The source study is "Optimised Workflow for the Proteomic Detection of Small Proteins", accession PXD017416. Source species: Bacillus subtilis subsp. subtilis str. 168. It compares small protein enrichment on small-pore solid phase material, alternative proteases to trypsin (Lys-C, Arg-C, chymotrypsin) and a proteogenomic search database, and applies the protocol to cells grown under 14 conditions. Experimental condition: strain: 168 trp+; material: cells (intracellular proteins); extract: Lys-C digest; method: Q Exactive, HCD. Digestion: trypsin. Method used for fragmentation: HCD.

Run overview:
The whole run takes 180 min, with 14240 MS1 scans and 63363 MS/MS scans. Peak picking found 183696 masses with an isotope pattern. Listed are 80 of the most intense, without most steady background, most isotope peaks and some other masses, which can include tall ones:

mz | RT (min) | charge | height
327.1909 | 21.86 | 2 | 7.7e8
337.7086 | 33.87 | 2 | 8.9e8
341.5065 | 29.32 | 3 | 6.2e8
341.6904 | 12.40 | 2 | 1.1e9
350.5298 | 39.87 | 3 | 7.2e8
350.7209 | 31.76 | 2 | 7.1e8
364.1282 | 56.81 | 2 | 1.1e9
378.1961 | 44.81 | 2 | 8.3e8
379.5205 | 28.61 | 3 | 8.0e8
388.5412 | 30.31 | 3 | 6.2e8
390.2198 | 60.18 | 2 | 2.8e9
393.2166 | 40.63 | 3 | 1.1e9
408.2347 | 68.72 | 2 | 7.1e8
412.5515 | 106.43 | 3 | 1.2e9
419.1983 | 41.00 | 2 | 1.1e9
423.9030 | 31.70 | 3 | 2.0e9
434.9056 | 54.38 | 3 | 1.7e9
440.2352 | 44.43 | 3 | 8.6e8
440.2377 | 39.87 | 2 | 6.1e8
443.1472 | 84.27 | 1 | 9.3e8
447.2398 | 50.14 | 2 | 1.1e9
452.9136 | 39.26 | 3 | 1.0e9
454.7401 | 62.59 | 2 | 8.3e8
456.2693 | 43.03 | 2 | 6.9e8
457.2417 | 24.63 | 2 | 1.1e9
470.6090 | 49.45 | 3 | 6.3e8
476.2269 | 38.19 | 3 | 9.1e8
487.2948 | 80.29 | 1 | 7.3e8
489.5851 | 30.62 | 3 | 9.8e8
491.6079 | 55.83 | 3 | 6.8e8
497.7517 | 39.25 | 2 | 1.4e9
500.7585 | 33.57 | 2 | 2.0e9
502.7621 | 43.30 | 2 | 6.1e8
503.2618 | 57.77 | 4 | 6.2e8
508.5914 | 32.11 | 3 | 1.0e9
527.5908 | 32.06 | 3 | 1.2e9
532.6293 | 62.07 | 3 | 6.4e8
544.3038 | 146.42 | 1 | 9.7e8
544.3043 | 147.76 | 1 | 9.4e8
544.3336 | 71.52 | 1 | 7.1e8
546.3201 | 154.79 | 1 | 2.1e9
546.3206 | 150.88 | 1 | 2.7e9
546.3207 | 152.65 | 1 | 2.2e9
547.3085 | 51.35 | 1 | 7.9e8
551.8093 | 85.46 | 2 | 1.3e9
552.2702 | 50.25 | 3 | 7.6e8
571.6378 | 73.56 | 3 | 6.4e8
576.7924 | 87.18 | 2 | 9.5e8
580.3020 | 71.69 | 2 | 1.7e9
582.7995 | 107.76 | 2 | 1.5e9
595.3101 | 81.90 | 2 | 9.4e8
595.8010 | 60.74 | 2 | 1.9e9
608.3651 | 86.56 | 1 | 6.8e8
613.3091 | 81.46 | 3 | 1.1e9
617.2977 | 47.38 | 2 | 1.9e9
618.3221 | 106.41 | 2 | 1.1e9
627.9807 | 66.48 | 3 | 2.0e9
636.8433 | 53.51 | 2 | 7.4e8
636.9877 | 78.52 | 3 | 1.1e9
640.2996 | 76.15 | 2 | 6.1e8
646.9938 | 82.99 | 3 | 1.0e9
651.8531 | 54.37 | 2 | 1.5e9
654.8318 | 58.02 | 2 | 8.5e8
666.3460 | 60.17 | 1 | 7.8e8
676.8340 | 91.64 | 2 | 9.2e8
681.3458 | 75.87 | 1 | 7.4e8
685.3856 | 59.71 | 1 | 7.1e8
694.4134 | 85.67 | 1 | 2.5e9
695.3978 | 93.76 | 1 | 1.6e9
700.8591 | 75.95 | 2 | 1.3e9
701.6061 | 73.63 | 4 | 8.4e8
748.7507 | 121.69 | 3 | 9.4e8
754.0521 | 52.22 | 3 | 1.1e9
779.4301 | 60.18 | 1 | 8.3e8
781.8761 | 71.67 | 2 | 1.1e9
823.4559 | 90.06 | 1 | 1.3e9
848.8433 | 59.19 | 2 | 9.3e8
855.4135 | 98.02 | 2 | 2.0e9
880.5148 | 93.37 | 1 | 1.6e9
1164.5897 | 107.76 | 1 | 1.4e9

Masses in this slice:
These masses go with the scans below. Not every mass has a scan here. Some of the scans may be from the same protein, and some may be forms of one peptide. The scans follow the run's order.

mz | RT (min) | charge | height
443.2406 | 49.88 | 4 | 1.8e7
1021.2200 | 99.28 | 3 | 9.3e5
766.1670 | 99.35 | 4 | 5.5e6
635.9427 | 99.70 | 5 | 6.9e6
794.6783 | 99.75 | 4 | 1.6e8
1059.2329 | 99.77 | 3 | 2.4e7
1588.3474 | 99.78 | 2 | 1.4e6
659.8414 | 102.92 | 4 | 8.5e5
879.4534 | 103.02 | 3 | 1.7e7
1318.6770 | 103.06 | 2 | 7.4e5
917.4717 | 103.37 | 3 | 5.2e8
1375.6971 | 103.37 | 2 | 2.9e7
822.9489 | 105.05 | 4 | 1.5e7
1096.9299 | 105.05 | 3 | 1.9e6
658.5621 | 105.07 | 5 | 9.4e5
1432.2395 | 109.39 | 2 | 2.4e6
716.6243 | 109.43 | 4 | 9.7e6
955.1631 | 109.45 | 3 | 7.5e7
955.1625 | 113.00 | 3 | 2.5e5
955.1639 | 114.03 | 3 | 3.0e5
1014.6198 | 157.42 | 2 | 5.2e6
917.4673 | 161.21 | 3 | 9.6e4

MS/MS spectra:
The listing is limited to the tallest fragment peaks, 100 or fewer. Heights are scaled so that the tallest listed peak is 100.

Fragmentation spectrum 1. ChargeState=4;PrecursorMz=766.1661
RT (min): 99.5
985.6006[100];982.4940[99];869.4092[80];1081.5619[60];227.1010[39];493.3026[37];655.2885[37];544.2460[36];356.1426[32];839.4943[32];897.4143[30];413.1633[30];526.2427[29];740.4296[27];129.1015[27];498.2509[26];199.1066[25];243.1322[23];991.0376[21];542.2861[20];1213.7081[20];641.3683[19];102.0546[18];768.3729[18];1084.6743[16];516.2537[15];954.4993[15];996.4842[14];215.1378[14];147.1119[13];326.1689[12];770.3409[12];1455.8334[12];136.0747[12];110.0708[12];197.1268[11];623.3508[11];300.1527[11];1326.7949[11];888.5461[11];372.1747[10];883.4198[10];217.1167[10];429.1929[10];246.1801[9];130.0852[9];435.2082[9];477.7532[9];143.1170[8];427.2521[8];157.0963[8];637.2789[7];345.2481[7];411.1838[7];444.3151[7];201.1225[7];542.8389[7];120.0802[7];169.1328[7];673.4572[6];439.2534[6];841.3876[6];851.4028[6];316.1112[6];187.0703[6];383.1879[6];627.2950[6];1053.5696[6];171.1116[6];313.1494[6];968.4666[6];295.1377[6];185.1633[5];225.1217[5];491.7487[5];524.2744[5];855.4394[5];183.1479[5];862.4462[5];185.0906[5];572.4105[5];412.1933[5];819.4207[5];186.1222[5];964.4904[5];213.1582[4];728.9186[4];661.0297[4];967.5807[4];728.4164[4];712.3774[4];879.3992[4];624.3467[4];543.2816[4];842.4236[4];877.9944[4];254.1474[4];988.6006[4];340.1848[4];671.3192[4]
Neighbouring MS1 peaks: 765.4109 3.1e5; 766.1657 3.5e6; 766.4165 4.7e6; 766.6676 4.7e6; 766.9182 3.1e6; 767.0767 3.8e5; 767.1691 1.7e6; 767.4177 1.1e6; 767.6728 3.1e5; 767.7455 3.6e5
Explained peaks: 147.1119 is y1; 246.1801 is y2; 345.2481 is y3; 444.3151 is y4; 572.4105 is y5; 673.4572 is y6; 888.5461 is y8; 985.6006 is y9; 493.3026 is y9^2+; 1084.6743 is y10; 542.8389 is y10^2+; 1213.7081 is y11; 1326.7949 is y12; 1455.8334 is y13; 728.4164 is y13^2+; 877.9944 is y16^2+; 991.0376 is y18^2+; 661.0297 is y18^3+; 157.0963 is b2; 544.2460 is b5; 869.4092 is b8; 435.2082 is b8^2+; 982.4940 is b9; 491.7487 is b9^2+; 1081.5619 is b10; 130.0852 is y1-NH3; 967.5807 is y9-H2O; 526.2427 is b5-H2O; 851.4028 is b8-H2O; 964.4904 is b9-H2O; 129.1015 is a2; 516.2537 is a5; 954.4993 is a9; 1053.5696 is a10; 143.1170 is int GI-CO; 169.1328 is int PV-CO; 171.1116 is int GI; 185.0906 is int PS; 185.1633 is int IV-CO; 187.0703 is int EG; 197.1268 is int PV; 199.1066 is int PE-CO; 213.1582 is int IV; 215.1378 is int EI-CO; 225.1217 is int EI-H2O; 227.1010 is int PE; 243.1322 is int EI; 295.1377 is int PSQ-H2O; 300.1527 is int EGI; 313.1494 is int PSQ; 316.1112 is int EEG; 326.1689 is int PVE; 356.1426 is int PEE; 372.1747 is int EIE; 413.1633 is int PEEG; 429.1929 is int EEGI; 439.2534 is int PVEI; 655.2885 is int PEEGIE; 102.0546 is imm(E); 110.0708 is imm(H); 136.0747 is imm(Y); 728.9186 is y13^2+ iso1
Candidates, best first:
1) VGYSHPVEIVPEEGIEIEVPSQTKVVVK	98%

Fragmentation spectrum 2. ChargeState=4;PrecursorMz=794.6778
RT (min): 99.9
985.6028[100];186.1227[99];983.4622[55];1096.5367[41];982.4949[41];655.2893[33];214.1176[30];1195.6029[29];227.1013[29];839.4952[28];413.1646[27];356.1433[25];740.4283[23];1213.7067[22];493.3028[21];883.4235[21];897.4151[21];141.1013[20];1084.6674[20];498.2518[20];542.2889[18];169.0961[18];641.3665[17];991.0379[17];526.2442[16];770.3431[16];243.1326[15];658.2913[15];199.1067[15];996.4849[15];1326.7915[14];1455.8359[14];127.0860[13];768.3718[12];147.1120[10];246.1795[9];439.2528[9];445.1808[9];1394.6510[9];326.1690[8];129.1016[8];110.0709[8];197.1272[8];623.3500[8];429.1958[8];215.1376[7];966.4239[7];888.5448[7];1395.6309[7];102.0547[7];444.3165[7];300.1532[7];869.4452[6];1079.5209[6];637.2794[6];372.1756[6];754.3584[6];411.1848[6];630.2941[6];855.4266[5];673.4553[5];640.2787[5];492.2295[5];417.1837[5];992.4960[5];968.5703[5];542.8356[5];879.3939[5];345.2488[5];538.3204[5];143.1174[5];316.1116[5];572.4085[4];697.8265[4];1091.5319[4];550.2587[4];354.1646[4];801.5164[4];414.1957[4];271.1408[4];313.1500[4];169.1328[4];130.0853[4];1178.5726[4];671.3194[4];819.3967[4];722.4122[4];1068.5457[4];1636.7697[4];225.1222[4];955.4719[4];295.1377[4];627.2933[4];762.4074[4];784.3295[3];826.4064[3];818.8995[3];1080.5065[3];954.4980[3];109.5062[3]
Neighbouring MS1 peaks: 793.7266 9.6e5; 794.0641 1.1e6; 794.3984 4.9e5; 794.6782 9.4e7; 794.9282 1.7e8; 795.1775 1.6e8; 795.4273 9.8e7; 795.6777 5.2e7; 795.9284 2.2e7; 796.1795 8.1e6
Compared with scan 1, this peptide measures about 114.05 Da heavier. Recurring here: that scan's y9, y9^2+, y10, y10^2+, y11, y12, y13 and y18^2+. Shifted by that mass, divided by the ion's charge: scan 1's b2 to 271.1408 (b3 here), b5 to 658.2913 (b6 here), b8 to 983.4622 (b9 here), b8^2+ to 492.2295 (b9^2+ here), b9 to 1096.5367 (b10 here).
Explained peaks: 147.1120 is y1; 246.1795 is y2; 345.2488 is y3; 444.3165 is y4; 572.4085 is y5; 673.4553 is y6; 801.5164 is y7; 888.5448 is y8; 985.6028 is y9; 493.3028 is y9^2+; 1084.6674 is y10; 542.8356 is y10^2+; 1213.7067 is y11; 1326.7915 is y12; 1455.8359 is y13; 991.0379 is y18^2+; 214.1176 is b2; 271.1408 is b3; 658.2913 is b6; 983.4622 is b9; 492.2295 is b9^2+; 1096.5367 is b10; 1195.6029 is b11; 129.1016 is y1-H2O; 130.0853 is y1-NH3; 968.5703 is y9-NH3; 640.2787 is b6-H2O; 966.4239 is b9-NH3; 1079.5209 is b10-NH3; 1178.5726 is b11-NH3; 186.1227 is a2; 630.2941 is a6; 1068.5457 is a10; 169.1328 is int PV-CO; 197.1272 is int PV; 199.1067 is int PE-CO; 215.1376 is int EI-CO; 225.1222 is int EI-H2O; 227.1013 is int PE; 243.1326 is int EI; 295.1377 is int PSQ-H2O; 300.1532 is int EGI; 313.1500 is int PSQ; 316.1116 is int EEG; 326.1690 is int PVE; 354.1646 is int EIE-H2O; 356.1433 is int PEE; 372.1756 is int EIE; 413.1646 is int PEEG; 414.1957 is int PSQT; 429.1958 is int EEGI; 439.2528 is int PVEI; 445.1808 is int GYSH; 526.2442 is int PEEGI; 538.3204 is int PVEIV; 542.2889 is int PSQTK; 655.2893 is int PEEGIE; 102.0547 is imm(E); 110.0709 is imm(H)
Candidates, best first:
1) NVGYSHPVEIVPEEGIEIEVPSQTKVVVK	99%

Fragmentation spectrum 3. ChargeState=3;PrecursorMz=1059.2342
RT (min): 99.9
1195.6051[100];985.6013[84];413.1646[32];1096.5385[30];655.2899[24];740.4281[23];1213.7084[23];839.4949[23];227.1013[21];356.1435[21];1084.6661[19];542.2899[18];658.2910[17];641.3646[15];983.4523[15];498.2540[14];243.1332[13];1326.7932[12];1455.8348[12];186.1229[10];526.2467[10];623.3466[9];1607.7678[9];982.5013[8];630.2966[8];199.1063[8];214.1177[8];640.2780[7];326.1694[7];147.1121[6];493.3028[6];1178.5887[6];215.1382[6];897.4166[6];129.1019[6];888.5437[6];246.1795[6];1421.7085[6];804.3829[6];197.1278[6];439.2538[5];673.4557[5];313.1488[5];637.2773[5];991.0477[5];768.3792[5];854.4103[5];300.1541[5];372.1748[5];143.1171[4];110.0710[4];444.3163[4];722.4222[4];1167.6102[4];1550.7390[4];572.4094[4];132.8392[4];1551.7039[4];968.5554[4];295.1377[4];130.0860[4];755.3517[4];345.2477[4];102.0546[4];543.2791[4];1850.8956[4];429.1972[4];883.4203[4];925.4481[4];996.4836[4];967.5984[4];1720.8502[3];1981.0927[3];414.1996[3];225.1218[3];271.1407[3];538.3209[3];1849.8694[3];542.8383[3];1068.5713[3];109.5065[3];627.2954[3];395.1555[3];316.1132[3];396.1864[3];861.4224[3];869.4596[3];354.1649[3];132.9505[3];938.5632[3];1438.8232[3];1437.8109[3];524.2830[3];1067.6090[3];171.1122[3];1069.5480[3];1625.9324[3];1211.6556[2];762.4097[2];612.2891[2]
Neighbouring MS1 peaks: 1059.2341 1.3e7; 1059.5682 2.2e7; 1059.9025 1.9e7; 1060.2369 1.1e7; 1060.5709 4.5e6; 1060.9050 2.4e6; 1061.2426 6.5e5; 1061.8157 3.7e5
The same neutral mass as scan 2, in a different charge state and at about the same time. Shared peaks include scan 2's y9, y9^2+, y10, y10^2+, y11, y12, y13 and y18^2+.
Explained peaks: 147.1121 is y1; 246.1795 is y2; 345.2477 is y3; 444.3163 is y4; 572.4094 is y5; 673.4557 is y6; 888.5437 is y8; 985.6013 is y9; 493.3028 is y9^2+; 1084.6661 is y10; 542.8383 is y10^2+; 1213.7084 is y11; 1326.7932 is y12; 1455.8348 is y13; 1625.9324 is y15; 1981.0927 is y18; 991.0477 is y18^2+; 214.1177 is b2; 271.1407 is b3; 658.2910 is b6; 854.4103 is b8; 983.4523 is b9; 1096.5385 is b10; 1195.6051 is b11; 1421.7085 is b13; 1550.7390 is b14; 1607.7678 is b15; 804.3829 is b15^2+; 1720.8502 is b16; 925.4481 is b17^2+; 129.1019 is y1-H2O; 130.0860 is y1-NH3; 967.5984 is y9-H2O; 1437.8109 is y13-H2O; 640.2780 is b6-H2O; 1178.5887 is b11-NH3; 186.1229 is a2; 630.2966 is a6; 1167.6102 is a11; 143.1171 is int GI-CO; 171.1122 is int GI; 197.1278 is int PV; 199.1063 is int PE-CO; 215.1382 is int EI-CO; 225.1218 is int EI-H2O; 227.1013 is int PE; 243.1332 is int EI; 295.1377 is int PSQ-H2O; 300.1541 is int EGI; 313.1488 is int PSQ; 316.1132 is int EEG; 326.1694 is int PVE; 354.1649 is int EIE-H2O; 356.1435 is int PEE; 372.1748 is int EIE; 413.1646 is int PEEG; 414.1996 is int PSQT; 429.1972 is int EEGI; 439.2538 is int PVEI; 526.2467 is int PEEGI; 538.3209 is int PVEIV; 542.2899 is int PSQTK; 655.2899 is int PEEGIE; 102.0546 is imm(E); 110.0710 is imm(H); 1438.8232 is y13-H2O iso1
Candidates, best first:
1) NVGYSHPVEIVPEEGIEIEVPSQTKVVVK	99%

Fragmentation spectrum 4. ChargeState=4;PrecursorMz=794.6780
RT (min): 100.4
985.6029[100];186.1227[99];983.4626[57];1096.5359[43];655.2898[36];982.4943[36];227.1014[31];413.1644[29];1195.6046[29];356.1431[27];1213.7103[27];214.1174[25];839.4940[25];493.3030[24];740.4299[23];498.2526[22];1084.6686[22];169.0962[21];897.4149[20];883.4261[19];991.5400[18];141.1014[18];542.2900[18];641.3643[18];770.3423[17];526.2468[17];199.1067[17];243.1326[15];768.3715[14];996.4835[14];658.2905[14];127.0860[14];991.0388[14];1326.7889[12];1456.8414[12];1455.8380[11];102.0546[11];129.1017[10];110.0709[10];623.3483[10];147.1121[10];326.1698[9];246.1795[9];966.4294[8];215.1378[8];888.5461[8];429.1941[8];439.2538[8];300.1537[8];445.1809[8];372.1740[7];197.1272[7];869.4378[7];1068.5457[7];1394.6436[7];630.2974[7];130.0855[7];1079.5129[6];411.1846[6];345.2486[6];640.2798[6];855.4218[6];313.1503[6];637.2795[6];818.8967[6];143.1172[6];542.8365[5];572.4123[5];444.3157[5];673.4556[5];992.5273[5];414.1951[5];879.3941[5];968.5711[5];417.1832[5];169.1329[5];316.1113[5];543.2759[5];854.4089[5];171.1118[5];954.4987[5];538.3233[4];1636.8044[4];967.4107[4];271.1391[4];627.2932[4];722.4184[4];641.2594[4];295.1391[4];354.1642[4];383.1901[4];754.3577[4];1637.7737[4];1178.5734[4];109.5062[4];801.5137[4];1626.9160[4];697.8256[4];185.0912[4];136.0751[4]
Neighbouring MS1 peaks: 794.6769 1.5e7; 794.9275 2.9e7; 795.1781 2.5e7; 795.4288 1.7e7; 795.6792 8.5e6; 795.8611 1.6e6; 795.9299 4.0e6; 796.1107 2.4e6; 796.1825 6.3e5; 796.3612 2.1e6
Same precursor as scan 2. Shared peaks include that scan's y9, y9^2+, y10, y10^2+, y11, y12, y13 and y18^2+.
Explained peaks: 147.1121 is y1; 246.1795 is y2; 345.2486 is y3; 444.3157 is y4; 572.4123 is y5; 673.4556 is y6; 801.5137 is y7; 888.5461 is y8; 985.6029 is y9; 493.3030 is y9^2+; 1084.6686 is y10; 542.8365 is y10^2+; 1213.7103 is y11; 1326.7889 is y12; 1455.8380 is y13; 991.0388 is y18^2+; 214.1174 is b2; 271.1391 is b3; 658.2905 is b6; 854.4089 is b8; 983.4626 is b9; 1096.5359 is b10; 1195.6046 is b11; 129.1017 is y1-H2O; 130.0855 is y1-NH3; 968.5711 is y9-NH3; 640.2798 is b6-H2O; 641.2594 is b6-NH3; 966.4294 is b9-NH3; 1079.5129 is b10-NH3; 1178.5734 is b11-NH3; 186.1227 is a2; 630.2974 is a6; 1068.5457 is a10; 143.1172 is int GI-CO; 169.1329 is int PV-CO; 171.1118 is int GI; 185.0912 is int PS; 197.1272 is int PV; 199.1067 is int PE-CO; 215.1378 is int EI-CO; 227.1014 is int PE; 243.1326 is int EI; 295.1391 is int PSQ-H2O; 300.1537 is int EGI; 313.1503 is int PSQ; 316.1113 is int EEG; 326.1698 is int PVE; 354.1642 is int EIE-H2O; 356.1431 is int PEE; 372.1740 is int EIE; 413.1644 is int PEEG; 414.1951 is int PSQT; 429.1941 is int EEGI; 439.2538 is int PVEI; 445.1809 is int GYSH; 526.2468 is int PEEGI; 538.3233 is int PVEIV; 542.2900 is int PSQTK; 655.2898 is int PEEGIE; 102.0546 is imm(E); 110.0709 is imm(H); 136.0751 is imm(Y); 991.5400 is y18^2+ iso1; 1456.8414 is y13 iso1
Candidates, best first:
1) NVGYSHPVEIVPEEGIEIEVPSQTKVVVK	99%

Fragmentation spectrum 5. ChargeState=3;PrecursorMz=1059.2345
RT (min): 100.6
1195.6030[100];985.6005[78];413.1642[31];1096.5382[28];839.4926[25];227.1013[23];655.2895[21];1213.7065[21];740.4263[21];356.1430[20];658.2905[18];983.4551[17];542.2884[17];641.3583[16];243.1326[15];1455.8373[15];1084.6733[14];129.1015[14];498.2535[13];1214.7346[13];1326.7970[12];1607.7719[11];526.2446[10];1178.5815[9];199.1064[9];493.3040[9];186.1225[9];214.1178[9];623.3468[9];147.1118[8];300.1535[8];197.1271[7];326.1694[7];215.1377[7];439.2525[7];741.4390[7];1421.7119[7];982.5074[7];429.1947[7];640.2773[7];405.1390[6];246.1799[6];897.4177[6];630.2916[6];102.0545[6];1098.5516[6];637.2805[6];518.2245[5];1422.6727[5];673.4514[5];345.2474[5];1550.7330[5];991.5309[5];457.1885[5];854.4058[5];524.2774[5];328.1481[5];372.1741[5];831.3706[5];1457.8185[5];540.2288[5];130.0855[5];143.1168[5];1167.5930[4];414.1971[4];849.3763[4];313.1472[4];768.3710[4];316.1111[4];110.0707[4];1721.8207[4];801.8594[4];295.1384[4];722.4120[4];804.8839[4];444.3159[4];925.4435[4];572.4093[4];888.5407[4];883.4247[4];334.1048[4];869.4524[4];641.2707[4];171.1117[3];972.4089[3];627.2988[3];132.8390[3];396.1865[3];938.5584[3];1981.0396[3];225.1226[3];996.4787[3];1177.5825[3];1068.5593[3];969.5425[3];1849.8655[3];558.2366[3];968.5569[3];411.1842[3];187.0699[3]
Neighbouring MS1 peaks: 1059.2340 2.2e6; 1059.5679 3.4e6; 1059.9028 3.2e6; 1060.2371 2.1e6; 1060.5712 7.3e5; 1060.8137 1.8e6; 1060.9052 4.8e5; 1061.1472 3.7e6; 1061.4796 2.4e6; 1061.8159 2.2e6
Same neutral mass as scan 2, at another charge. Shared peaks include that scan's y6, y8, y9, y9^2+, y10, y11, y12 and y13.
Explained peaks: 147.1118 is y1; 246.1799 is y2; 345.2474 is y3; 444.3159 is y4; 572.4093 is y5; 673.4514 is y6; 888.5407 is y8; 985.6005 is y9; 493.3040 is y9^2+; 1084.6733 is y10; 1213.7065 is y11; 1326.7970 is y12; 1455.8373 is y13; 214.1178 is b2; 658.2905 is b6; 854.4058 is b8; 983.4551 is b9; 1096.5382 is b10; 1195.6030 is b11; 1421.7119 is b13; 1550.7330 is b14; 1607.7719 is b15; 1849.8655 is b17; 925.4435 is b17^2+; 129.1015 is y1-H2O; 130.0855 is y1-NH3; 640.2773 is b6-H2O; 641.2707 is b6-NH3; 1177.5825 is b11-H2O; 1178.5815 is b11-NH3; 186.1225 is a2; 630.2916 is a6; 143.1168 is int GI-CO; 171.1117 is int GI; 187.0699 is int EG; 197.1271 is int PV; 199.1064 is int PE-CO; 215.1377 is int EI-CO; 225.1226 is int EI-H2O; 227.1013 is int PE; 243.1326 is int EI; 295.1384 is int PSQ-H2O; 300.1535 is int EGI; 313.1472 is int PSQ; 316.1111 is int EEG; 326.1694 is int PVE; 356.1430 is int PEE; 372.1741 is int EIE; 413.1642 is int PEEG; 414.1971 is int PSQT; 429.1947 is int EEGI; 439.2525 is int PVEI; 526.2446 is int PEEGI; 542.2884 is int PSQTK; 641.3583 is int PSQTKV; 655.2895 is int PEEGIE; 102.0545 is imm(E); 110.0707 is imm(H)
Candidates, best first:
1) NVGYSHPVEIVPEEGIEIEVPSQTKVVVK	99%

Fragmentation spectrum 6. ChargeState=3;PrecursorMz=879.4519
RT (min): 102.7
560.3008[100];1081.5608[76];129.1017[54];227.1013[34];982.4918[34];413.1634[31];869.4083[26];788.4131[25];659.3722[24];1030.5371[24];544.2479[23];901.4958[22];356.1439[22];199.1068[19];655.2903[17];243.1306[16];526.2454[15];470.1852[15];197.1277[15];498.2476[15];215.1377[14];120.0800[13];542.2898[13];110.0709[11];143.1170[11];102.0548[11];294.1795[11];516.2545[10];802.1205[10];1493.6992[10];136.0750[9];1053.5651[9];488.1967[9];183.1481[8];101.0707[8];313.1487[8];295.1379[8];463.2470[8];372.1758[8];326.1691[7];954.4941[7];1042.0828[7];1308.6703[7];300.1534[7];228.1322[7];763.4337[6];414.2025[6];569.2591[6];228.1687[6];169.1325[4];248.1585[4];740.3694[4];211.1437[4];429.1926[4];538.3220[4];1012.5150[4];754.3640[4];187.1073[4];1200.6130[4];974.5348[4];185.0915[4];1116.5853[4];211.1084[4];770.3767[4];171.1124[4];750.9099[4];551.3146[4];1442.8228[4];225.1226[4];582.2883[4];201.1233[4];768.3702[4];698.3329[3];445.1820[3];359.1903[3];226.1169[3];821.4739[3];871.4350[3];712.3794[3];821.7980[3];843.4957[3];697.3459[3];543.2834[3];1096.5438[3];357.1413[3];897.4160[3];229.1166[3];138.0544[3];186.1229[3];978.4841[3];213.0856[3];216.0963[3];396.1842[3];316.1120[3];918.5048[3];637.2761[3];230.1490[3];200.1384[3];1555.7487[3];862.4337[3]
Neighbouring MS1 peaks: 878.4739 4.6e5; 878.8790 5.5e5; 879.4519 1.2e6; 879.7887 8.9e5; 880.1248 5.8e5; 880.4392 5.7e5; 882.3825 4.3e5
Compared with scan 1, this peptide measures about 425.30 Da lighter. Recurring here: that scan's b5, b8, b9 and b10. Moved by the same mass: scan 1's y6 to 248.1585 (y2 here), y8 to 463.2470 (y4 here), y9 to 560.3008 (y5 here), y10 to 659.3722 (y6 here), y11 to 788.4131 (y7 here).
Explained peaks: 248.1585 is y2; 463.2470 is y4; 560.3008 is y5; 659.3722 is y6; 788.4131 is y7; 901.4958 is y8; 1030.5371 is y9; 544.2479 is b5; 740.3694 is b7; 869.4083 is b8; 982.4918 is b9; 1081.5608 is b10; 1493.6992 is b14; 230.1490 is y2-H2O; 359.1903 is y3-NH3; 542.2898 is y5-H2O; 1012.5150 is y9-H2O; 526.2454 is b5-H2O; 129.1017 is a2; 516.2545 is a5; 954.4941 is a9; 1053.5651 is a10; 143.1170 is int GI-CO; 169.1325 is int PV-CO; 171.1124 is int GI; 185.0915 is int PS; 197.1277 is int PV; 199.1068 is int PE-CO; 201.1233 is int VE-CO; 211.1084 is int VE-H2O; 215.1377 is int EI-CO; 216.0963 is int SQ; 225.1226 is int EI-H2O; 227.1013 is int PE; 229.1166 is int VE; 243.1306 is int EI; 295.1379 is int PSQ-H2O; 300.1534 is int EGI; 313.1487 is int PSQ; 316.1120 is int EEG; 326.1691 is int PVE; 356.1439 is int PEE; 372.1758 is int EIE; 413.1634 is int PEEG; 429.1926 is int EEGI; 445.1820 is int GYSH; 538.3220 is int PVEIV; 655.2903 is int PEEGIE; 101.0707 is imm(Q); 102.0548 is imm(E); 110.0709 is imm(H); 136.0750 is imm(Y)
Candidates, best first:
1) VGYSHPVEIVPEEGIEIEVPSQTK	99%

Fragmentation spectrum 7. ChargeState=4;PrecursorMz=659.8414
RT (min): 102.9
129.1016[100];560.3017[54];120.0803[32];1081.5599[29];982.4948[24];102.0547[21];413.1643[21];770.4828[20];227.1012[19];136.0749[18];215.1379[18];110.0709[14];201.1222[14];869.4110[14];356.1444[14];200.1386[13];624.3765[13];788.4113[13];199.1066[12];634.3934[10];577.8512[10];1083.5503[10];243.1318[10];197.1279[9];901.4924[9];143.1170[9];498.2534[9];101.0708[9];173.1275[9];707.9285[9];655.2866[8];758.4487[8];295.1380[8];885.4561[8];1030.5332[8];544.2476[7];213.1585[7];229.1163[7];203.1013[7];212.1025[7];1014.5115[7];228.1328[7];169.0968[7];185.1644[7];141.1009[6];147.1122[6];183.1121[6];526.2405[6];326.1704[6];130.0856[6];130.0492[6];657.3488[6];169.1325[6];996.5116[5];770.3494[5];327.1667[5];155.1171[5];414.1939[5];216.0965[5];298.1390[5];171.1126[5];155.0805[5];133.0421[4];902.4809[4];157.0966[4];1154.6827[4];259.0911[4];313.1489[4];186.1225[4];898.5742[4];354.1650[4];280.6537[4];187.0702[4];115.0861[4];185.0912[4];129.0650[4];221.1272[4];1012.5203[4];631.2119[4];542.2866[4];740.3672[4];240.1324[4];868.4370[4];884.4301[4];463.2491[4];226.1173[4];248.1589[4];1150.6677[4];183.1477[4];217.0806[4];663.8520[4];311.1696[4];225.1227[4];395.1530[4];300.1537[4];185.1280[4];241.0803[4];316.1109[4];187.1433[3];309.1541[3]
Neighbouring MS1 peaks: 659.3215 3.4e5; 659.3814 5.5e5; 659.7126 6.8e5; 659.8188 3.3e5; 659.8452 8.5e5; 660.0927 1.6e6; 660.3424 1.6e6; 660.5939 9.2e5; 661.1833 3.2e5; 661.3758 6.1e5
Same neutral mass as scan 6, in a different charge state and at about the same time. Shared peaks include scan 6's b9, b10, y2, y4, y5, y7, y8 and y9.
Explained peaks: 147.1122 is y1; 248.1589 is y2; 463.2491 is y4; 560.3017 is y5; 280.6537 is y5^2+; 788.4113 is y7; 901.4924 is y8; 1030.5332 is y9; 157.0966 is b2; 544.2476 is b5; 740.3672 is b7; 869.4110 is b8; 982.4948 is b9; 1081.5599 is b10; 130.0856 is y1-NH3; 542.2866 is y5-H2O; 1012.5203 is y9-H2O; 526.2405 is b5-H2O; 129.1016 is a2; 295.1380 is int PSQ-H2O; 300.1537 is int EGI; 313.1489 is int PSQ; 316.1109 is int EEG; 326.1704 is int PVE; 356.1444 is int PEE; 413.1643 is int PEEG; 414.1939 is int PSQT; 655.2866 is int PEEGIE; 101.0708 is imm(Q); 102.0547 is imm(E); 110.0709 is imm(H); 136.0749 is imm(Y)
Candidates, best first:
1) VGYSHPVEIVPEEGIEIEVPSQTK	99%

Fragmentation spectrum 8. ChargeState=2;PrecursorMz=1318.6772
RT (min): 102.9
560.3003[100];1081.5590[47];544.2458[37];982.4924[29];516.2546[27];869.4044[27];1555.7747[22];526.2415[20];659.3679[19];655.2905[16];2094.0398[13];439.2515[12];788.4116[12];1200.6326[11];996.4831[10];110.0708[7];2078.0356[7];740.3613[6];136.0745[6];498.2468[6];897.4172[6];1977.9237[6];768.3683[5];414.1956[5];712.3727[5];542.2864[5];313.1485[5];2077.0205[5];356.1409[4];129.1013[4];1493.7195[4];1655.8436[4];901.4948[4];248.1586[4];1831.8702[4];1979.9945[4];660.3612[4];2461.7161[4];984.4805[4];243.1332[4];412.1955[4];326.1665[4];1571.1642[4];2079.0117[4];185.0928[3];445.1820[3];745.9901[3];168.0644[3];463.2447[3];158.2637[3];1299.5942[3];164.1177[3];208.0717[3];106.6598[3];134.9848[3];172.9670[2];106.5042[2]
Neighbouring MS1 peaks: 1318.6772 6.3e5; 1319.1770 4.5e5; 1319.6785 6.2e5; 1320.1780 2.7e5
The same neutral mass as scan 7, in a different charge state and at about the same time. The peaks in common include that scan's b8, b9, b10, y2, y4, y5, y7 and y8.
Explained peaks: 248.1586 is y2; 463.2447 is y4; 560.3003 is y5; 659.3679 is y6; 788.4116 is y7; 901.4948 is y8; 1200.6326 is y11; 1555.7747 is y14; 544.2458 is b5; 740.3613 is b7; 869.4044 is b8; 982.4924 is b9; 1081.5590 is b10; 1493.7195 is b14; 2077.0205 is b19; 542.2864 is y5-H2O; 526.2415 is b5-H2O; 129.1013 is a2; 516.2546 is a5; 712.3727 is a7; 243.1332 is int EI; 313.1485 is int PSQ; 326.1665 is int PVE; 356.1409 is int PEE; 414.1956 is int PSQT; 439.2515 is int PVEI; 445.1820 is int GYSH; 655.2905 is int PEEGIE; 110.0708 is imm(H); 136.0745 is imm(Y); 2078.0356 is b19 iso1
Candidates, best first:
1) VGYSHPVEIVPEEGIEIEVPSQTK	99%

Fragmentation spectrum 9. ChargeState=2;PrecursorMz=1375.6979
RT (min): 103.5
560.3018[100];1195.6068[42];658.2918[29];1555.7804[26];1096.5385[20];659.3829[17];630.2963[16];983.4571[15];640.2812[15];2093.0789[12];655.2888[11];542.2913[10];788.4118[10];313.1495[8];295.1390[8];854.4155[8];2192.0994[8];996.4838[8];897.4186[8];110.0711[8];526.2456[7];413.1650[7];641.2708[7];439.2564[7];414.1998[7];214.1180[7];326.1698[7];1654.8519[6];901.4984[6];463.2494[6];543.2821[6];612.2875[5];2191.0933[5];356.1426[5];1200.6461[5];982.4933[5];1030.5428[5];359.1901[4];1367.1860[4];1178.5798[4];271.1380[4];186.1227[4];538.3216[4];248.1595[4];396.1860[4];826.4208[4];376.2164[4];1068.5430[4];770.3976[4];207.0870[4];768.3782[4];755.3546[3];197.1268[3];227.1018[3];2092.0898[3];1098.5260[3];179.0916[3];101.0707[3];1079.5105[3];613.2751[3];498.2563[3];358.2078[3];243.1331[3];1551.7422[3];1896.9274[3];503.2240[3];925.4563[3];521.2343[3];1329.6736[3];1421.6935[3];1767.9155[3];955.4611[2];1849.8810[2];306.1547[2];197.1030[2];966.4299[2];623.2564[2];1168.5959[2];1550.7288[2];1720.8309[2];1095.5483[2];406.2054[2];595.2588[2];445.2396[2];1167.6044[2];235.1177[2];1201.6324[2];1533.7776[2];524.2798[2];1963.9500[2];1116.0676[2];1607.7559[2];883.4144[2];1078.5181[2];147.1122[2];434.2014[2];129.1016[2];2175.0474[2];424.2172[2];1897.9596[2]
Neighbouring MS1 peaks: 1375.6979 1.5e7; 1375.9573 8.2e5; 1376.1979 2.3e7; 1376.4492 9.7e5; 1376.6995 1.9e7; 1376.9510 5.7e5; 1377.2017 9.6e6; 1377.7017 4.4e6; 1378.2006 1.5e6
Relative to scan 8, the neutral mass is about 114.04 Da heavier. The peaks in common include scan 8's y2, y4, y5, y6, y7, y8, y11 and y14. Moved by the same mass: scan 8's b5 to 658.2918 (b6 here), b7 to 854.4155 (b8 here), b8 to 983.4571 (b9 here), b9 to 1096.5385 (b10 here), b10 to 1195.6068 (b11 here).
Explained peaks: 147.1122 is y1; 248.1595 is y2; 376.2164 is y3; 463.2494 is y4; 560.3018 is y5; 659.3829 is y6; 788.4118 is y7; 901.4984 is y8; 1030.5428 is y9; 1200.6461 is y11; 1329.6736 is y12; 1555.7804 is y14; 1654.8519 is y15; 1767.9155 is y16; 2093.0789 is y19; 214.1180 is b2; 271.1380 is b3; 434.2014 is b4; 521.2343 is b5; 658.2918 is b6; 755.3546 is b7; 854.4155 is b8; 983.4571 is b9; 1096.5385 is b10; 1195.6068 is b11; 1421.6935 is b13; 1550.7288 is b14; 1607.7559 is b15; 1720.8309 is b16; 1849.8810 is b17; 925.4563 is b17^2+; 2191.0933 is b20; 129.1016 is y1-H2O; 358.2078 is y3-H2O; 359.1901 is y3-NH3; 445.2396 is y4-H2O; 542.2913 is y5-H2O; 543.2821 is y5-NH3; 770.3976 is y7-H2O; 503.2240 is b5-H2O; 640.2812 is b6-H2O; 641.2708 is b6-NH3; 966.4299 is b9-NH3; 1078.5181 is b10-H2O; 1079.5105 is b10-NH3; 1178.5798 is b11-NH3; 186.1227 is a2; 406.2054 is a4; 630.2963 is a6; 826.4208 is a8; 955.4611 is a9; 1068.5430 is a10; 1167.6044 is a11; 1367.1860 is parent-NH3^2+; 197.1268 is int PV; 227.1018 is int PE; 235.1177 is int HP; 243.1331 is int EI; 295.1390 is int PSQ-H2O; 313.1495 is int PSQ; 326.1698 is int PVE; 356.1426 is int PEE; 413.1650 is int PEEG; 414.1998 is int PSQT; 439.2564 is int PVEI; 526.2456 is int PEEGI; 538.3216 is int PVEIV; 655.2888 is int PEEGIE; 101.0707 is imm(Q); 110.0711 is imm(H); 1551.7422 is b14 iso1; 2192.0994 is b20 iso1
Candidates, best first:
1) NVGYSHPVEIVPEEGIEIEVPSQTK	99%

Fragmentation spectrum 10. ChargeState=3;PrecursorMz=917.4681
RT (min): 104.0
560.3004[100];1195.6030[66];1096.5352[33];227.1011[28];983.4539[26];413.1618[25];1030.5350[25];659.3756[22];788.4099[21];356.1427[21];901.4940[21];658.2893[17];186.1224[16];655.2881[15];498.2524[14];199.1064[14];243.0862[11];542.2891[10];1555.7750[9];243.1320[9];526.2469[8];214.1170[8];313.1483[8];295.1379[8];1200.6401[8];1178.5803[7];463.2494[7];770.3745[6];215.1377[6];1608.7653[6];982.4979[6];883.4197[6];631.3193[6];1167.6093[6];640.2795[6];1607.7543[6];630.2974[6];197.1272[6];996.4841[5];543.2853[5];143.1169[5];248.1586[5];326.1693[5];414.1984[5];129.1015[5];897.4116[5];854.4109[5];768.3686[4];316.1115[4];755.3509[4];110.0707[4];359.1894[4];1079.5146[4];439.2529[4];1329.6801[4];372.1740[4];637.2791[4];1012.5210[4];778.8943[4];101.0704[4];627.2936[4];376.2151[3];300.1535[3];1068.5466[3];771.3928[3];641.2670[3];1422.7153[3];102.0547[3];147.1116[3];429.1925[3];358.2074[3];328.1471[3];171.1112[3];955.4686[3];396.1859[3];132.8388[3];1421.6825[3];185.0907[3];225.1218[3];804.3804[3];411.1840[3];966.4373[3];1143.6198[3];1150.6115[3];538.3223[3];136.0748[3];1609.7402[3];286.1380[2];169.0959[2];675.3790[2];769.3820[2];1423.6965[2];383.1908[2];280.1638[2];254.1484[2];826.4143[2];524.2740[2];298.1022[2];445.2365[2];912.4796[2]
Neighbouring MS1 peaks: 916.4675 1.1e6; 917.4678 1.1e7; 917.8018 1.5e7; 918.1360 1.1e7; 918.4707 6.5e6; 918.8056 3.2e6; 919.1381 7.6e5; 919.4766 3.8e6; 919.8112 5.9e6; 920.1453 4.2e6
Same neutral mass as scan 9, at another charge. The peaks in common include scan 9's y4, y5, y7, y8, y9, y11, y12 and y14.
Explained peaks: 147.1116 is y1; 248.1586 is y2; 376.2151 is y3; 463.2494 is y4; 560.3004 is y5; 788.4099 is y7; 901.4940 is y8; 1030.5350 is y9; 1143.6198 is y10; 1200.6401 is y11; 1329.6801 is y12; 1555.7750 is y14; 214.1170 is b2; 658.2893 is b6; 854.4109 is b8; 983.4539 is b9; 1096.5352 is b10; 1195.6030 is b11; 1607.7543 is b15; 804.3804 is b15^2+; 129.1015 is y1-H2O; 358.2074 is y3-H2O; 359.1894 is y3-NH3; 445.2365 is y4-H2O; 542.2891 is y5-H2O; 1012.5210 is y9-H2O; 769.3820 is y14-H2O^2+; 640.2795 is b6-H2O; 641.2670 is b6-NH3; 1079.5146 is b10-NH3; 1178.5803 is b11-NH3; 186.1224 is a2; 630.2974 is a6; 826.4143 is a8; 1068.5466 is a10; 1167.6093 is a11; 143.1169 is int GI-CO; 171.1112 is int GI; 185.0907 is int PS; 197.1272 is int PV; 199.1064 is int PE-CO; 215.1377 is int EI-CO; 225.1218 is int EI-H2O; 227.1011 is int PE; 243.1320 is int EI; 295.1379 is int PSQ-H2O; 298.1022 is int EEG-H2O; 300.1535 is int EGI; 313.1483 is int PSQ; 316.1115 is int EEG; 326.1693 is int PVE; 356.1427 is int PEE; 372.1740 is int EIE; 413.1618 is int PEEG; 414.1984 is int PSQT; 429.1925 is int EEGI; 439.2529 is int PVEI; 526.2469 is int PEEGI; 538.3223 is int PVEIV; 655.2881 is int PEEGIE; 101.0704 is imm(Q); 102.0547 is imm(E); 110.0707 is imm(H); 136.0748 is imm(Y); 1608.7653 is b15 iso1
Candidates, best first:
1) NVGYSHPVEIVPEEGIEIEVPSQTK	99%

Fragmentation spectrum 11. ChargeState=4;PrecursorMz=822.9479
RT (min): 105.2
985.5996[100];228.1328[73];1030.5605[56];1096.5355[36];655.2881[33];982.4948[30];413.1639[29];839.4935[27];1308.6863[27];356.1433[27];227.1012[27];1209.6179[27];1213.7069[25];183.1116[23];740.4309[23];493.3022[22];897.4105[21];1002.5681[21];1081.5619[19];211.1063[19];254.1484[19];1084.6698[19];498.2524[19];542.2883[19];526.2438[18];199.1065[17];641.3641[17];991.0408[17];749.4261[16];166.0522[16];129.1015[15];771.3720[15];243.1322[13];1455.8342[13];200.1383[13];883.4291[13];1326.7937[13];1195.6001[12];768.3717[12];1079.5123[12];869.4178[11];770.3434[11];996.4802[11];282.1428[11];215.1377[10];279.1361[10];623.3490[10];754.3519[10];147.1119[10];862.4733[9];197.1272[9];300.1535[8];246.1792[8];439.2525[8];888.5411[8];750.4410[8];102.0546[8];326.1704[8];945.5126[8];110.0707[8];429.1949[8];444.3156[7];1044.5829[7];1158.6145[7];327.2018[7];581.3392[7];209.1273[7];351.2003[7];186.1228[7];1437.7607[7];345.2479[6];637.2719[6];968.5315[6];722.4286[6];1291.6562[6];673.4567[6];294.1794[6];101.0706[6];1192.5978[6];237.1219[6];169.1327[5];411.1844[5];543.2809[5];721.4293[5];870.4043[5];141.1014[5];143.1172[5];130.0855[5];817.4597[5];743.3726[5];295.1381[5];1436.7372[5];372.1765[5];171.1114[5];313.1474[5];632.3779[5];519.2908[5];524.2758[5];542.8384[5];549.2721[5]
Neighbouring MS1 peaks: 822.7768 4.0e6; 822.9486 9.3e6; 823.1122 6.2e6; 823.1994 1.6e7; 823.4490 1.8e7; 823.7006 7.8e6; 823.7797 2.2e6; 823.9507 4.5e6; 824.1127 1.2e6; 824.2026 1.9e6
Compared with scan 4, the neutral mass is about 113.08 Da heavier. Recurring here: scan 4's y9, y9^2+, y10, y10^2+, y11, y12, y13 and y18^2+. Shifted by that mass: that scan's b2 to 327.2018 (b3 here), b6 to 771.3720 (b7 here), b9 to 1096.5355 (b10 here), b10 to 1209.6179 (b11 here), b11 to 1308.6863 (b12 here).
Explained peaks: 147.1119 is y1; 246.1792 is y2; 345.2479 is y3; 444.3156 is y4; 673.4567 is y6; 888.5411 is y8; 985.5996 is y9; 493.3022 is y9^2+; 1084.6698 is y10; 542.8384 is y10^2+; 1213.7069 is y11; 1326.7937 is y12; 1455.8342 is y13; 991.0408 is y18^2+; 228.1328 is b2; 327.2018 is b3; 771.3720 is b7; 1096.5355 is b10; 1209.6179 is b11; 1308.6863 is b12; 129.1015 is y1-H2O; 130.0855 is y1-NH3; 211.1063 is b2-NH3; 754.3519 is b7-NH3; 1079.5123 is b10-NH3; 1192.5978 is b11-NH3; 1291.6562 is b12-NH3; 200.1383 is a2; 282.1428 is int EGI-H2O; 295.1381 is int PSQ-H2O; 300.1535 is int EGI; 313.1474 is int PSQ; 326.1704 is int PVE; 356.1433 is int PEE; 372.1765 is int EIE; 413.1639 is int PEEG; 429.1949 is int EEGI; 439.2525 is int PVEI; 526.2438 is int PEEGI; 542.2883 is int PSQTK; 655.2881 is int PEEGIE; 101.0706 is imm(Q); 102.0546 is imm(E); 110.0707 is imm(H)
Candidates, best first:
1) LNVGYSHPVEIVPEEGIEIEVPSQTKVVVK	99%

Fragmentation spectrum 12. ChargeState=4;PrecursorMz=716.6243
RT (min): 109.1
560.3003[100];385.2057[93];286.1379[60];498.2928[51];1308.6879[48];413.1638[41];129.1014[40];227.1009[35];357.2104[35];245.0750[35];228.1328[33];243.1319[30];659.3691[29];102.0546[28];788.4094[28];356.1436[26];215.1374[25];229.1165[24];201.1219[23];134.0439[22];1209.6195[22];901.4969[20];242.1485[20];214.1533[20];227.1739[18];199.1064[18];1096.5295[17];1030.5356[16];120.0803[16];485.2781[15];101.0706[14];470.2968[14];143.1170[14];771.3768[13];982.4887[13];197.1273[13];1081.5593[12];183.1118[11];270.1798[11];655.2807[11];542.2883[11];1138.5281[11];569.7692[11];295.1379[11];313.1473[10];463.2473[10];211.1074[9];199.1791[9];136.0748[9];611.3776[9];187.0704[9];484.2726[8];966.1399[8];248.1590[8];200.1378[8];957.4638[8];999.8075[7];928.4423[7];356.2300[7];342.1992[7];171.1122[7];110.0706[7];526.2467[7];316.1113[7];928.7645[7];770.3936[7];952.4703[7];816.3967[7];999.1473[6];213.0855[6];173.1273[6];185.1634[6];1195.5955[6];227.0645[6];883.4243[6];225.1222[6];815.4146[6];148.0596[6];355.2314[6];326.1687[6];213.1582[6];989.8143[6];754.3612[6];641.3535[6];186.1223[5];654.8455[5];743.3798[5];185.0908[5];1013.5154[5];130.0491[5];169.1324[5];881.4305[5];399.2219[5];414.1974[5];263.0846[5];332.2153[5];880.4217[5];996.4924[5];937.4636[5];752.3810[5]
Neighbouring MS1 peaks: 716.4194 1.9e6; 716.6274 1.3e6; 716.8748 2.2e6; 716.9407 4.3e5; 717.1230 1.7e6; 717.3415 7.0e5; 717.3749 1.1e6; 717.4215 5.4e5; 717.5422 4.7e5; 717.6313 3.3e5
Relative to scan 10, this peptide measures about 113.09 Da heavier. The peaks in common include that scan's y2, y4, y5, y7, y8 and y9. Moved by the same mass: that scan's b6 to 771.3768 (b7 here), b9 to 1096.5295 (b10 here), b10 to 1209.6195 (b11 here), b11 to 1308.6879 (b12 here).
Explained peaks: 248.1590 is y2; 463.2473 is y4; 560.3003 is y5; 659.3691 is y6; 788.4094 is y7; 901.4969 is y8; 1030.5356 is y9; 228.1328 is b2; 771.3768 is b7; 1096.5295 is b10; 1209.6195 is b11; 1308.6879 is b12; 654.8455 is b12^2+; 129.1014 is y1-H2O; 542.2883 is y5-H2O; 641.3535 is y6-H2O; 770.3936 is y7-H2O; 1013.5154 is y9-NH3; 211.1074 is b2-NH3; 200.1378 is a2; 743.3798 is a7; 295.1379 is int PSQ-H2O; 313.1473 is int PSQ; 316.1113 is int EEG; 326.1687 is int PVE; 342.1992 is int VEI; 356.1436 is int PEE; 413.1638 is int PEEG; 414.1974 is int PSQT; 526.2467 is int PEEGI; 101.0706 is imm(Q); 102.0546 is imm(E); 110.0706 is imm(H); 136.0748 is imm(Y)
Candidates, best first:
1) LNVGYSHPVEIVPEEGIEIEVPSQTK	90%

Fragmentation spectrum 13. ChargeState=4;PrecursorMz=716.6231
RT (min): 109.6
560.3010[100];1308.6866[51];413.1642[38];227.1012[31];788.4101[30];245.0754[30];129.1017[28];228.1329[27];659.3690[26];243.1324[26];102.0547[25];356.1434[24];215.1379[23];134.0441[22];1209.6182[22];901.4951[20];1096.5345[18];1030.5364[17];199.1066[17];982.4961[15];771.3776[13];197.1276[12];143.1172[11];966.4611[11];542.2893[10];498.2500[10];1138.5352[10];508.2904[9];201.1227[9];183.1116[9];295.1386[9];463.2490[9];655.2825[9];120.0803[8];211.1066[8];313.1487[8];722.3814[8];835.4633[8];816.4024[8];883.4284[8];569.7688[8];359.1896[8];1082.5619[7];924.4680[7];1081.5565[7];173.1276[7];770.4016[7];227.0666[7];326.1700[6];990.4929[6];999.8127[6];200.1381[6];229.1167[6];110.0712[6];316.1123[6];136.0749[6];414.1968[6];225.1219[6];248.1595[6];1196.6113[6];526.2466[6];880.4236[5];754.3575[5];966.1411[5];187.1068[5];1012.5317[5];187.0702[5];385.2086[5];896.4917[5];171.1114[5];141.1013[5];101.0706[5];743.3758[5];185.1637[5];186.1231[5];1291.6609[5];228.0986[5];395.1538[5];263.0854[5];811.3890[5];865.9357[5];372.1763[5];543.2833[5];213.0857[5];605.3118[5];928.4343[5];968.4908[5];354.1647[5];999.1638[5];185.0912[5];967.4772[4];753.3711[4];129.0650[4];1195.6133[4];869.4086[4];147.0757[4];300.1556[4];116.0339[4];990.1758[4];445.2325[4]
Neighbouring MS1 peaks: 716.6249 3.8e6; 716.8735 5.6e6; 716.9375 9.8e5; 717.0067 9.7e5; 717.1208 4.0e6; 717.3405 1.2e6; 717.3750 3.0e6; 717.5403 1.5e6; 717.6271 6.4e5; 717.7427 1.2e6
Same precursor as scan 12. Recurring here: scan 12's b12, y2, y4, y5, y6, y7, y8 and y9.
Explained peaks: 248.1595 is y2; 463.2490 is y4; 560.3010 is y5; 659.3690 is y6; 788.4101 is y7; 901.4951 is y8; 1030.5364 is y9; 228.1329 is b2; 771.3776 is b7; 1096.5345 is b10; 1209.6182 is b11; 605.3118 is b11^2+; 1308.6866 is b12; 129.1017 is y1-H2O; 359.1896 is y3-NH3; 542.2893 is y5-H2O; 770.4016 is y7-H2O; 1012.5317 is y9-H2O; 211.1066 is b2-NH3; 753.3711 is b7-H2O; 1291.6609 is b12-NH3; 200.1381 is a2; 743.3758 is a7; 295.1386 is int PSQ-H2O; 300.1556 is int EGI; 313.1487 is int PSQ; 316.1123 is int EEG; 326.1700 is int PVE; 354.1647 is int EIE-H2O; 356.1434 is int PEE; 372.1763 is int EIE; 413.1642 is int PEEG; 414.1968 is int PSQT; 526.2466 is int PEEGI; 101.0706 is imm(Q); 102.0547 is imm(E); 110.0712 is imm(H); 136.0749 is imm(Y)
Candidates, best first:
1) LNVGYSHPVEIVPEEGIEIEVPSQTK	90%

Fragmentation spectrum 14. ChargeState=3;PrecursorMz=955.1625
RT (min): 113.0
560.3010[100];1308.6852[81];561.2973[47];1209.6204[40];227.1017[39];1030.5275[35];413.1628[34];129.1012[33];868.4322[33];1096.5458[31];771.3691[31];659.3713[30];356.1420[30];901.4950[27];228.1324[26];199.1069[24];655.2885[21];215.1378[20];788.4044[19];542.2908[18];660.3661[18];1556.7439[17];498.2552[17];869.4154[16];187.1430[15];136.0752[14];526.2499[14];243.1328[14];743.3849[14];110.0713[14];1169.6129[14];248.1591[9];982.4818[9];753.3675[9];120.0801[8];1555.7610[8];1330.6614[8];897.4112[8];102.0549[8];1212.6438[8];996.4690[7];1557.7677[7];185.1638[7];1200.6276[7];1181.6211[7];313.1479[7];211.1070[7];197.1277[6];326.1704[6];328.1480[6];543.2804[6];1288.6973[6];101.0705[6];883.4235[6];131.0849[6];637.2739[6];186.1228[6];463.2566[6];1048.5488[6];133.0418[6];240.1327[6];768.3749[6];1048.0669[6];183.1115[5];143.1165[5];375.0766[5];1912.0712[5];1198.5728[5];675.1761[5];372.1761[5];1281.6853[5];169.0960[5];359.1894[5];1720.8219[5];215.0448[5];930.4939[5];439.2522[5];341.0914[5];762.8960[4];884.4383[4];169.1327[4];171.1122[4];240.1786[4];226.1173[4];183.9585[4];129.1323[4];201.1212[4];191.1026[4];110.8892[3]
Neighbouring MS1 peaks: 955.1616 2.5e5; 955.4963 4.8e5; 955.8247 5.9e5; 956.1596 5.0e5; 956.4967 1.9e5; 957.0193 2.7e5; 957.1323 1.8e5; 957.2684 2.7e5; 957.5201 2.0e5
The same neutral mass as scan 13, at another charge, but 3 min later. The peaks in common include scan 13's b12, y2, y4, y5, y6, y7, y8 and y9.
Explained peaks: 248.1591 is y2; 463.2566 is y4; 560.3010 is y5; 659.3713 is y6; 788.4044 is y7; 901.4950 is y8; 1030.5275 is y9; 1200.6276 is y11; 1555.7610 is y14; 228.1324 is b2; 771.3691 is b7; 868.4322 is b8; 1096.5458 is b10; 1209.6204 is b11; 1308.6852 is b12; 1720.8219 is b16; 129.1012 is y1-H2O; 359.1894 is y3-NH3; 542.2908 is y5-H2O; 543.2804 is y5-NH3; 211.1070 is b2-NH3; 753.3675 is b7-H2O; 1181.6211 is a11; 143.1165 is int GI-CO; 169.1327 is int PV-CO; 171.1122 is int GI; 197.1277 is int PV; 199.1069 is int PE-CO; 215.1378 is int EI-CO; 227.1017 is int PE; 243.1328 is int EI; 313.1479 is int PSQ; 326.1704 is int PVE; 356.1420 is int PEE; 372.1761 is int EIE; 413.1628 is int PEEG; 439.2522 is int PVEI; 526.2499 is int PEEGI; 655.2885 is int PEEGIE; 101.0705 is imm(Q); 102.0549 is imm(E); 110.0713 is imm(H); 136.0752 is imm(Y)
Candidates, best first:
1) LNVGYSHPVEIVPEEGIEIEVPSQTK	99%

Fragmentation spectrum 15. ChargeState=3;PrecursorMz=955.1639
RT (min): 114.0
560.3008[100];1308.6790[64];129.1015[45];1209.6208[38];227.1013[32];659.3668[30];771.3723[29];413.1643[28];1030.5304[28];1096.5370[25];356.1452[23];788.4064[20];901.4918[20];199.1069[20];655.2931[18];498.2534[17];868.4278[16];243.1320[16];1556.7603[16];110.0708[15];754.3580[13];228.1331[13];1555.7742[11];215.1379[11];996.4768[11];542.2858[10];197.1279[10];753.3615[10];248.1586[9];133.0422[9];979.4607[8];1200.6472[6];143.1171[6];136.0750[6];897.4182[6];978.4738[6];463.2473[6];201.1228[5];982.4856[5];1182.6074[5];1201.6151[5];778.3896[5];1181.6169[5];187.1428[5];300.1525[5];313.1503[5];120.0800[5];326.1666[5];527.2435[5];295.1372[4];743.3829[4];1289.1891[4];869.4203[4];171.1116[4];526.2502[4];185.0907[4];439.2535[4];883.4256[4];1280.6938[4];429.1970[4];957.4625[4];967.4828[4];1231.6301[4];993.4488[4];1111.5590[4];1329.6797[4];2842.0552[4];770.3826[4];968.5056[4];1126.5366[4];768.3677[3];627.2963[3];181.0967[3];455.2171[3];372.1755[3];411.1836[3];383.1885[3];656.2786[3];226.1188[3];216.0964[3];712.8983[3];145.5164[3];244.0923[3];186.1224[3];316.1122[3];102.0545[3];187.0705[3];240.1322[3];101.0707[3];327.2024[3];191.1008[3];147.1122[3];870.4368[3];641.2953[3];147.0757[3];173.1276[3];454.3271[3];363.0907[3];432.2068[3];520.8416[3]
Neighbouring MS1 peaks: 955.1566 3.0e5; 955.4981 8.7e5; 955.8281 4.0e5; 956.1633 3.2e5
The same neutral mass as scan 12, at another charge, but 5 min later. Recurring here: that scan's b12, y2, y4, y5, y6, y7, y8 and y9.
Explained peaks: 147.1122 is y1; 248.1586 is y2; 463.2473 is y4; 560.3008 is y5; 659.3668 is y6; 788.4064 is y7; 901.4918 is y8; 1030.5304 is y9; 1200.6472 is y11; 1329.6797 is y12; 1555.7742 is y14; 778.3896 is y14^2+; 228.1331 is b2; 327.2024 is b3; 771.3723 is b7; 868.4278 is b8; 967.4828 is b9; 1096.5370 is b10; 1209.6208 is b11; 1308.6790 is b12; 129.1015 is y1-H2O; 542.2858 is y5-H2O; 1231.6301 is y22-H2O^2+; 753.3615 is b7-H2O; 754.3580 is b7-NH3; 743.3829 is a7; 1181.6169 is a11; 1280.6938 is a12; 143.1171 is int GI-CO; 171.1116 is int GI; 185.0907 is int PS; 187.0705 is int EG; 197.1279 is int PV; 199.1069 is int PE-CO; 215.1379 is int EI-CO; 216.0964 is int SQ; 227.1013 is int PE; 243.1320 is int EI; 295.1372 is int PSQ-H2O; 300.1525 is int EGI; 313.1503 is int PSQ; 316.1122 is int EEG; 326.1666 is int PVE; 356.1452 is int PEE; 372.1755 is int EIE; 413.1643 is int PEEG; 429.1970 is int EEGI; 439.2535 is int PVEI; 526.2502 is int PEEGI; 655.2931 is int PEEGIE; 101.0707 is imm(Q); 102.0545 is imm(E); 110.0708 is imm(H); 136.0750 is imm(Y)
Candidates, best first:
1) LNVGYSHPVEIVPEEGIEIEVPSQTK	99%

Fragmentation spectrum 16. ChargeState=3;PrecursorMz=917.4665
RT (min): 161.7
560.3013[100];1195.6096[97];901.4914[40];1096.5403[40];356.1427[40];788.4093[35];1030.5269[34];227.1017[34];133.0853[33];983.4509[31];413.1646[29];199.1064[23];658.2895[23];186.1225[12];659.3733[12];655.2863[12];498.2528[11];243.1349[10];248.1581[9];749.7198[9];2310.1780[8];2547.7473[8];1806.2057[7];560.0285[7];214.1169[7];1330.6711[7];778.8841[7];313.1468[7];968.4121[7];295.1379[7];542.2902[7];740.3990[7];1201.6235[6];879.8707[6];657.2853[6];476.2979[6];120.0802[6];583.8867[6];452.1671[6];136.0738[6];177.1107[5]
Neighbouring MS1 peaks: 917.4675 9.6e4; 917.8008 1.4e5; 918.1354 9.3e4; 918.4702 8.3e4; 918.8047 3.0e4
The same neutral mass as scan 9, at another charge, but 58 min later. The peaks in common include scan 9's b10, b11, y2, y5, y6, y7, y8 and y9.
Explained peaks: 248.1581 is y2; 560.3013 is y5; 659.3733 is y6; 788.4093 is y7; 901.4914 is y8; 1030.5269 is y9; 214.1169 is b2; 658.2895 is b6; 983.4509 is b9; 1096.5403 is b10; 1195.6096 is b11; 542.2902 is y5-H2O; 186.1225 is a2; 199.1064 is int PE-CO; 227.1017 is int PE; 295.1379 is int PSQ-H2O; 313.1468 is int PSQ; 356.1427 is int PEE; 413.1646 is int PEEG; 655.2863 is int PEEGIE; 136.0738 is imm(Y)
Candidates, best first:
1) NVGYSHPVEIVPEEGIEIEVPSQTK	90%

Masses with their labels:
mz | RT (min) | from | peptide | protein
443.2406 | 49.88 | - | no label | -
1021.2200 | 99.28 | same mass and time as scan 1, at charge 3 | VGYSHPVEIVPEEGIEIEVPSQTKVVVK | rplF
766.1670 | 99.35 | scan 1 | VGYSHPVEIVPEEGIEIEVPSQTKVVVK | rplF
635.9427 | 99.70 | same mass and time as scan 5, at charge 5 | NVGYSHPVEIVPEEGIEIEVPSQTKVVVK | rplF
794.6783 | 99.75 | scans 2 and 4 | NVGYSHPVEIVPEEGIEIEVPSQTKVVVK | rplF
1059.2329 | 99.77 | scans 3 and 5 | NVGYSHPVEIVPEEGIEIEVPSQTKVVVK | rplF
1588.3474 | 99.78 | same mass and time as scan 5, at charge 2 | NVGYSHPVEIVPEEGIEIEVPSQTKVVVK | rplF
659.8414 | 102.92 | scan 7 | VGYSHPVEIVPEEGIEIEVPSQTK | rplF
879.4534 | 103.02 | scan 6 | VGYSHPVEIVPEEGIEIEVPSQTK | rplF
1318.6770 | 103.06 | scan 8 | VGYSHPVEIVPEEGIEIEVPSQTK | rplF
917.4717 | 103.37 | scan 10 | NVGYSHPVEIVPEEGIEIEVPSQTK | rplF
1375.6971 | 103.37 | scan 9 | NVGYSHPVEIVPEEGIEIEVPSQTK | rplF
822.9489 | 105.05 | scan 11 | LNVGYSHPVEIVPEEGIEIEVPSQTKVVVK | rplF
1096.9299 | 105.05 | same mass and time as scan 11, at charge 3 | LNVGYSHPVEIVPEEGIEIEVPSQTKVVVK | rplF
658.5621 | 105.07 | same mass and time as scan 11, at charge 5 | LNVGYSHPVEIVPEEGIEIEVPSQTKVVVK | rplF
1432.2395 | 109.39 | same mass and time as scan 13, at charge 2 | LNVGYSHPVEIVPEEGIEIEVPSQTK | rplF
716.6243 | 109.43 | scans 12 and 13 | LNVGYSHPVEIVPEEGIEIEVPSQTK | rplF
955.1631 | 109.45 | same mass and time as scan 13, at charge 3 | LNVGYSHPVEIVPEEGIEIEVPSQTK | rplF
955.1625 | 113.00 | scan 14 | LNVGYSHPVEIVPEEGIEIEVPSQTK | rplF
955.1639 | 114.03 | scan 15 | LNVGYSHPVEIVPEEGIEIEVPSQTK | rplF
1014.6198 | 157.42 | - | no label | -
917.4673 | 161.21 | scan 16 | NVGYSHPVEIVPEEGIEIEVPSQTK | rplF

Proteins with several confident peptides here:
- Scans 1, 2, 3, 4, 5, 6, 7, 8, 9, 10, 11, 12, 13, 14, 15 and 16: 6 peptides of Large ribosomal subunit protein uL6 (rplF, P46898). These scans cover residues 106-135 of its 179 residues.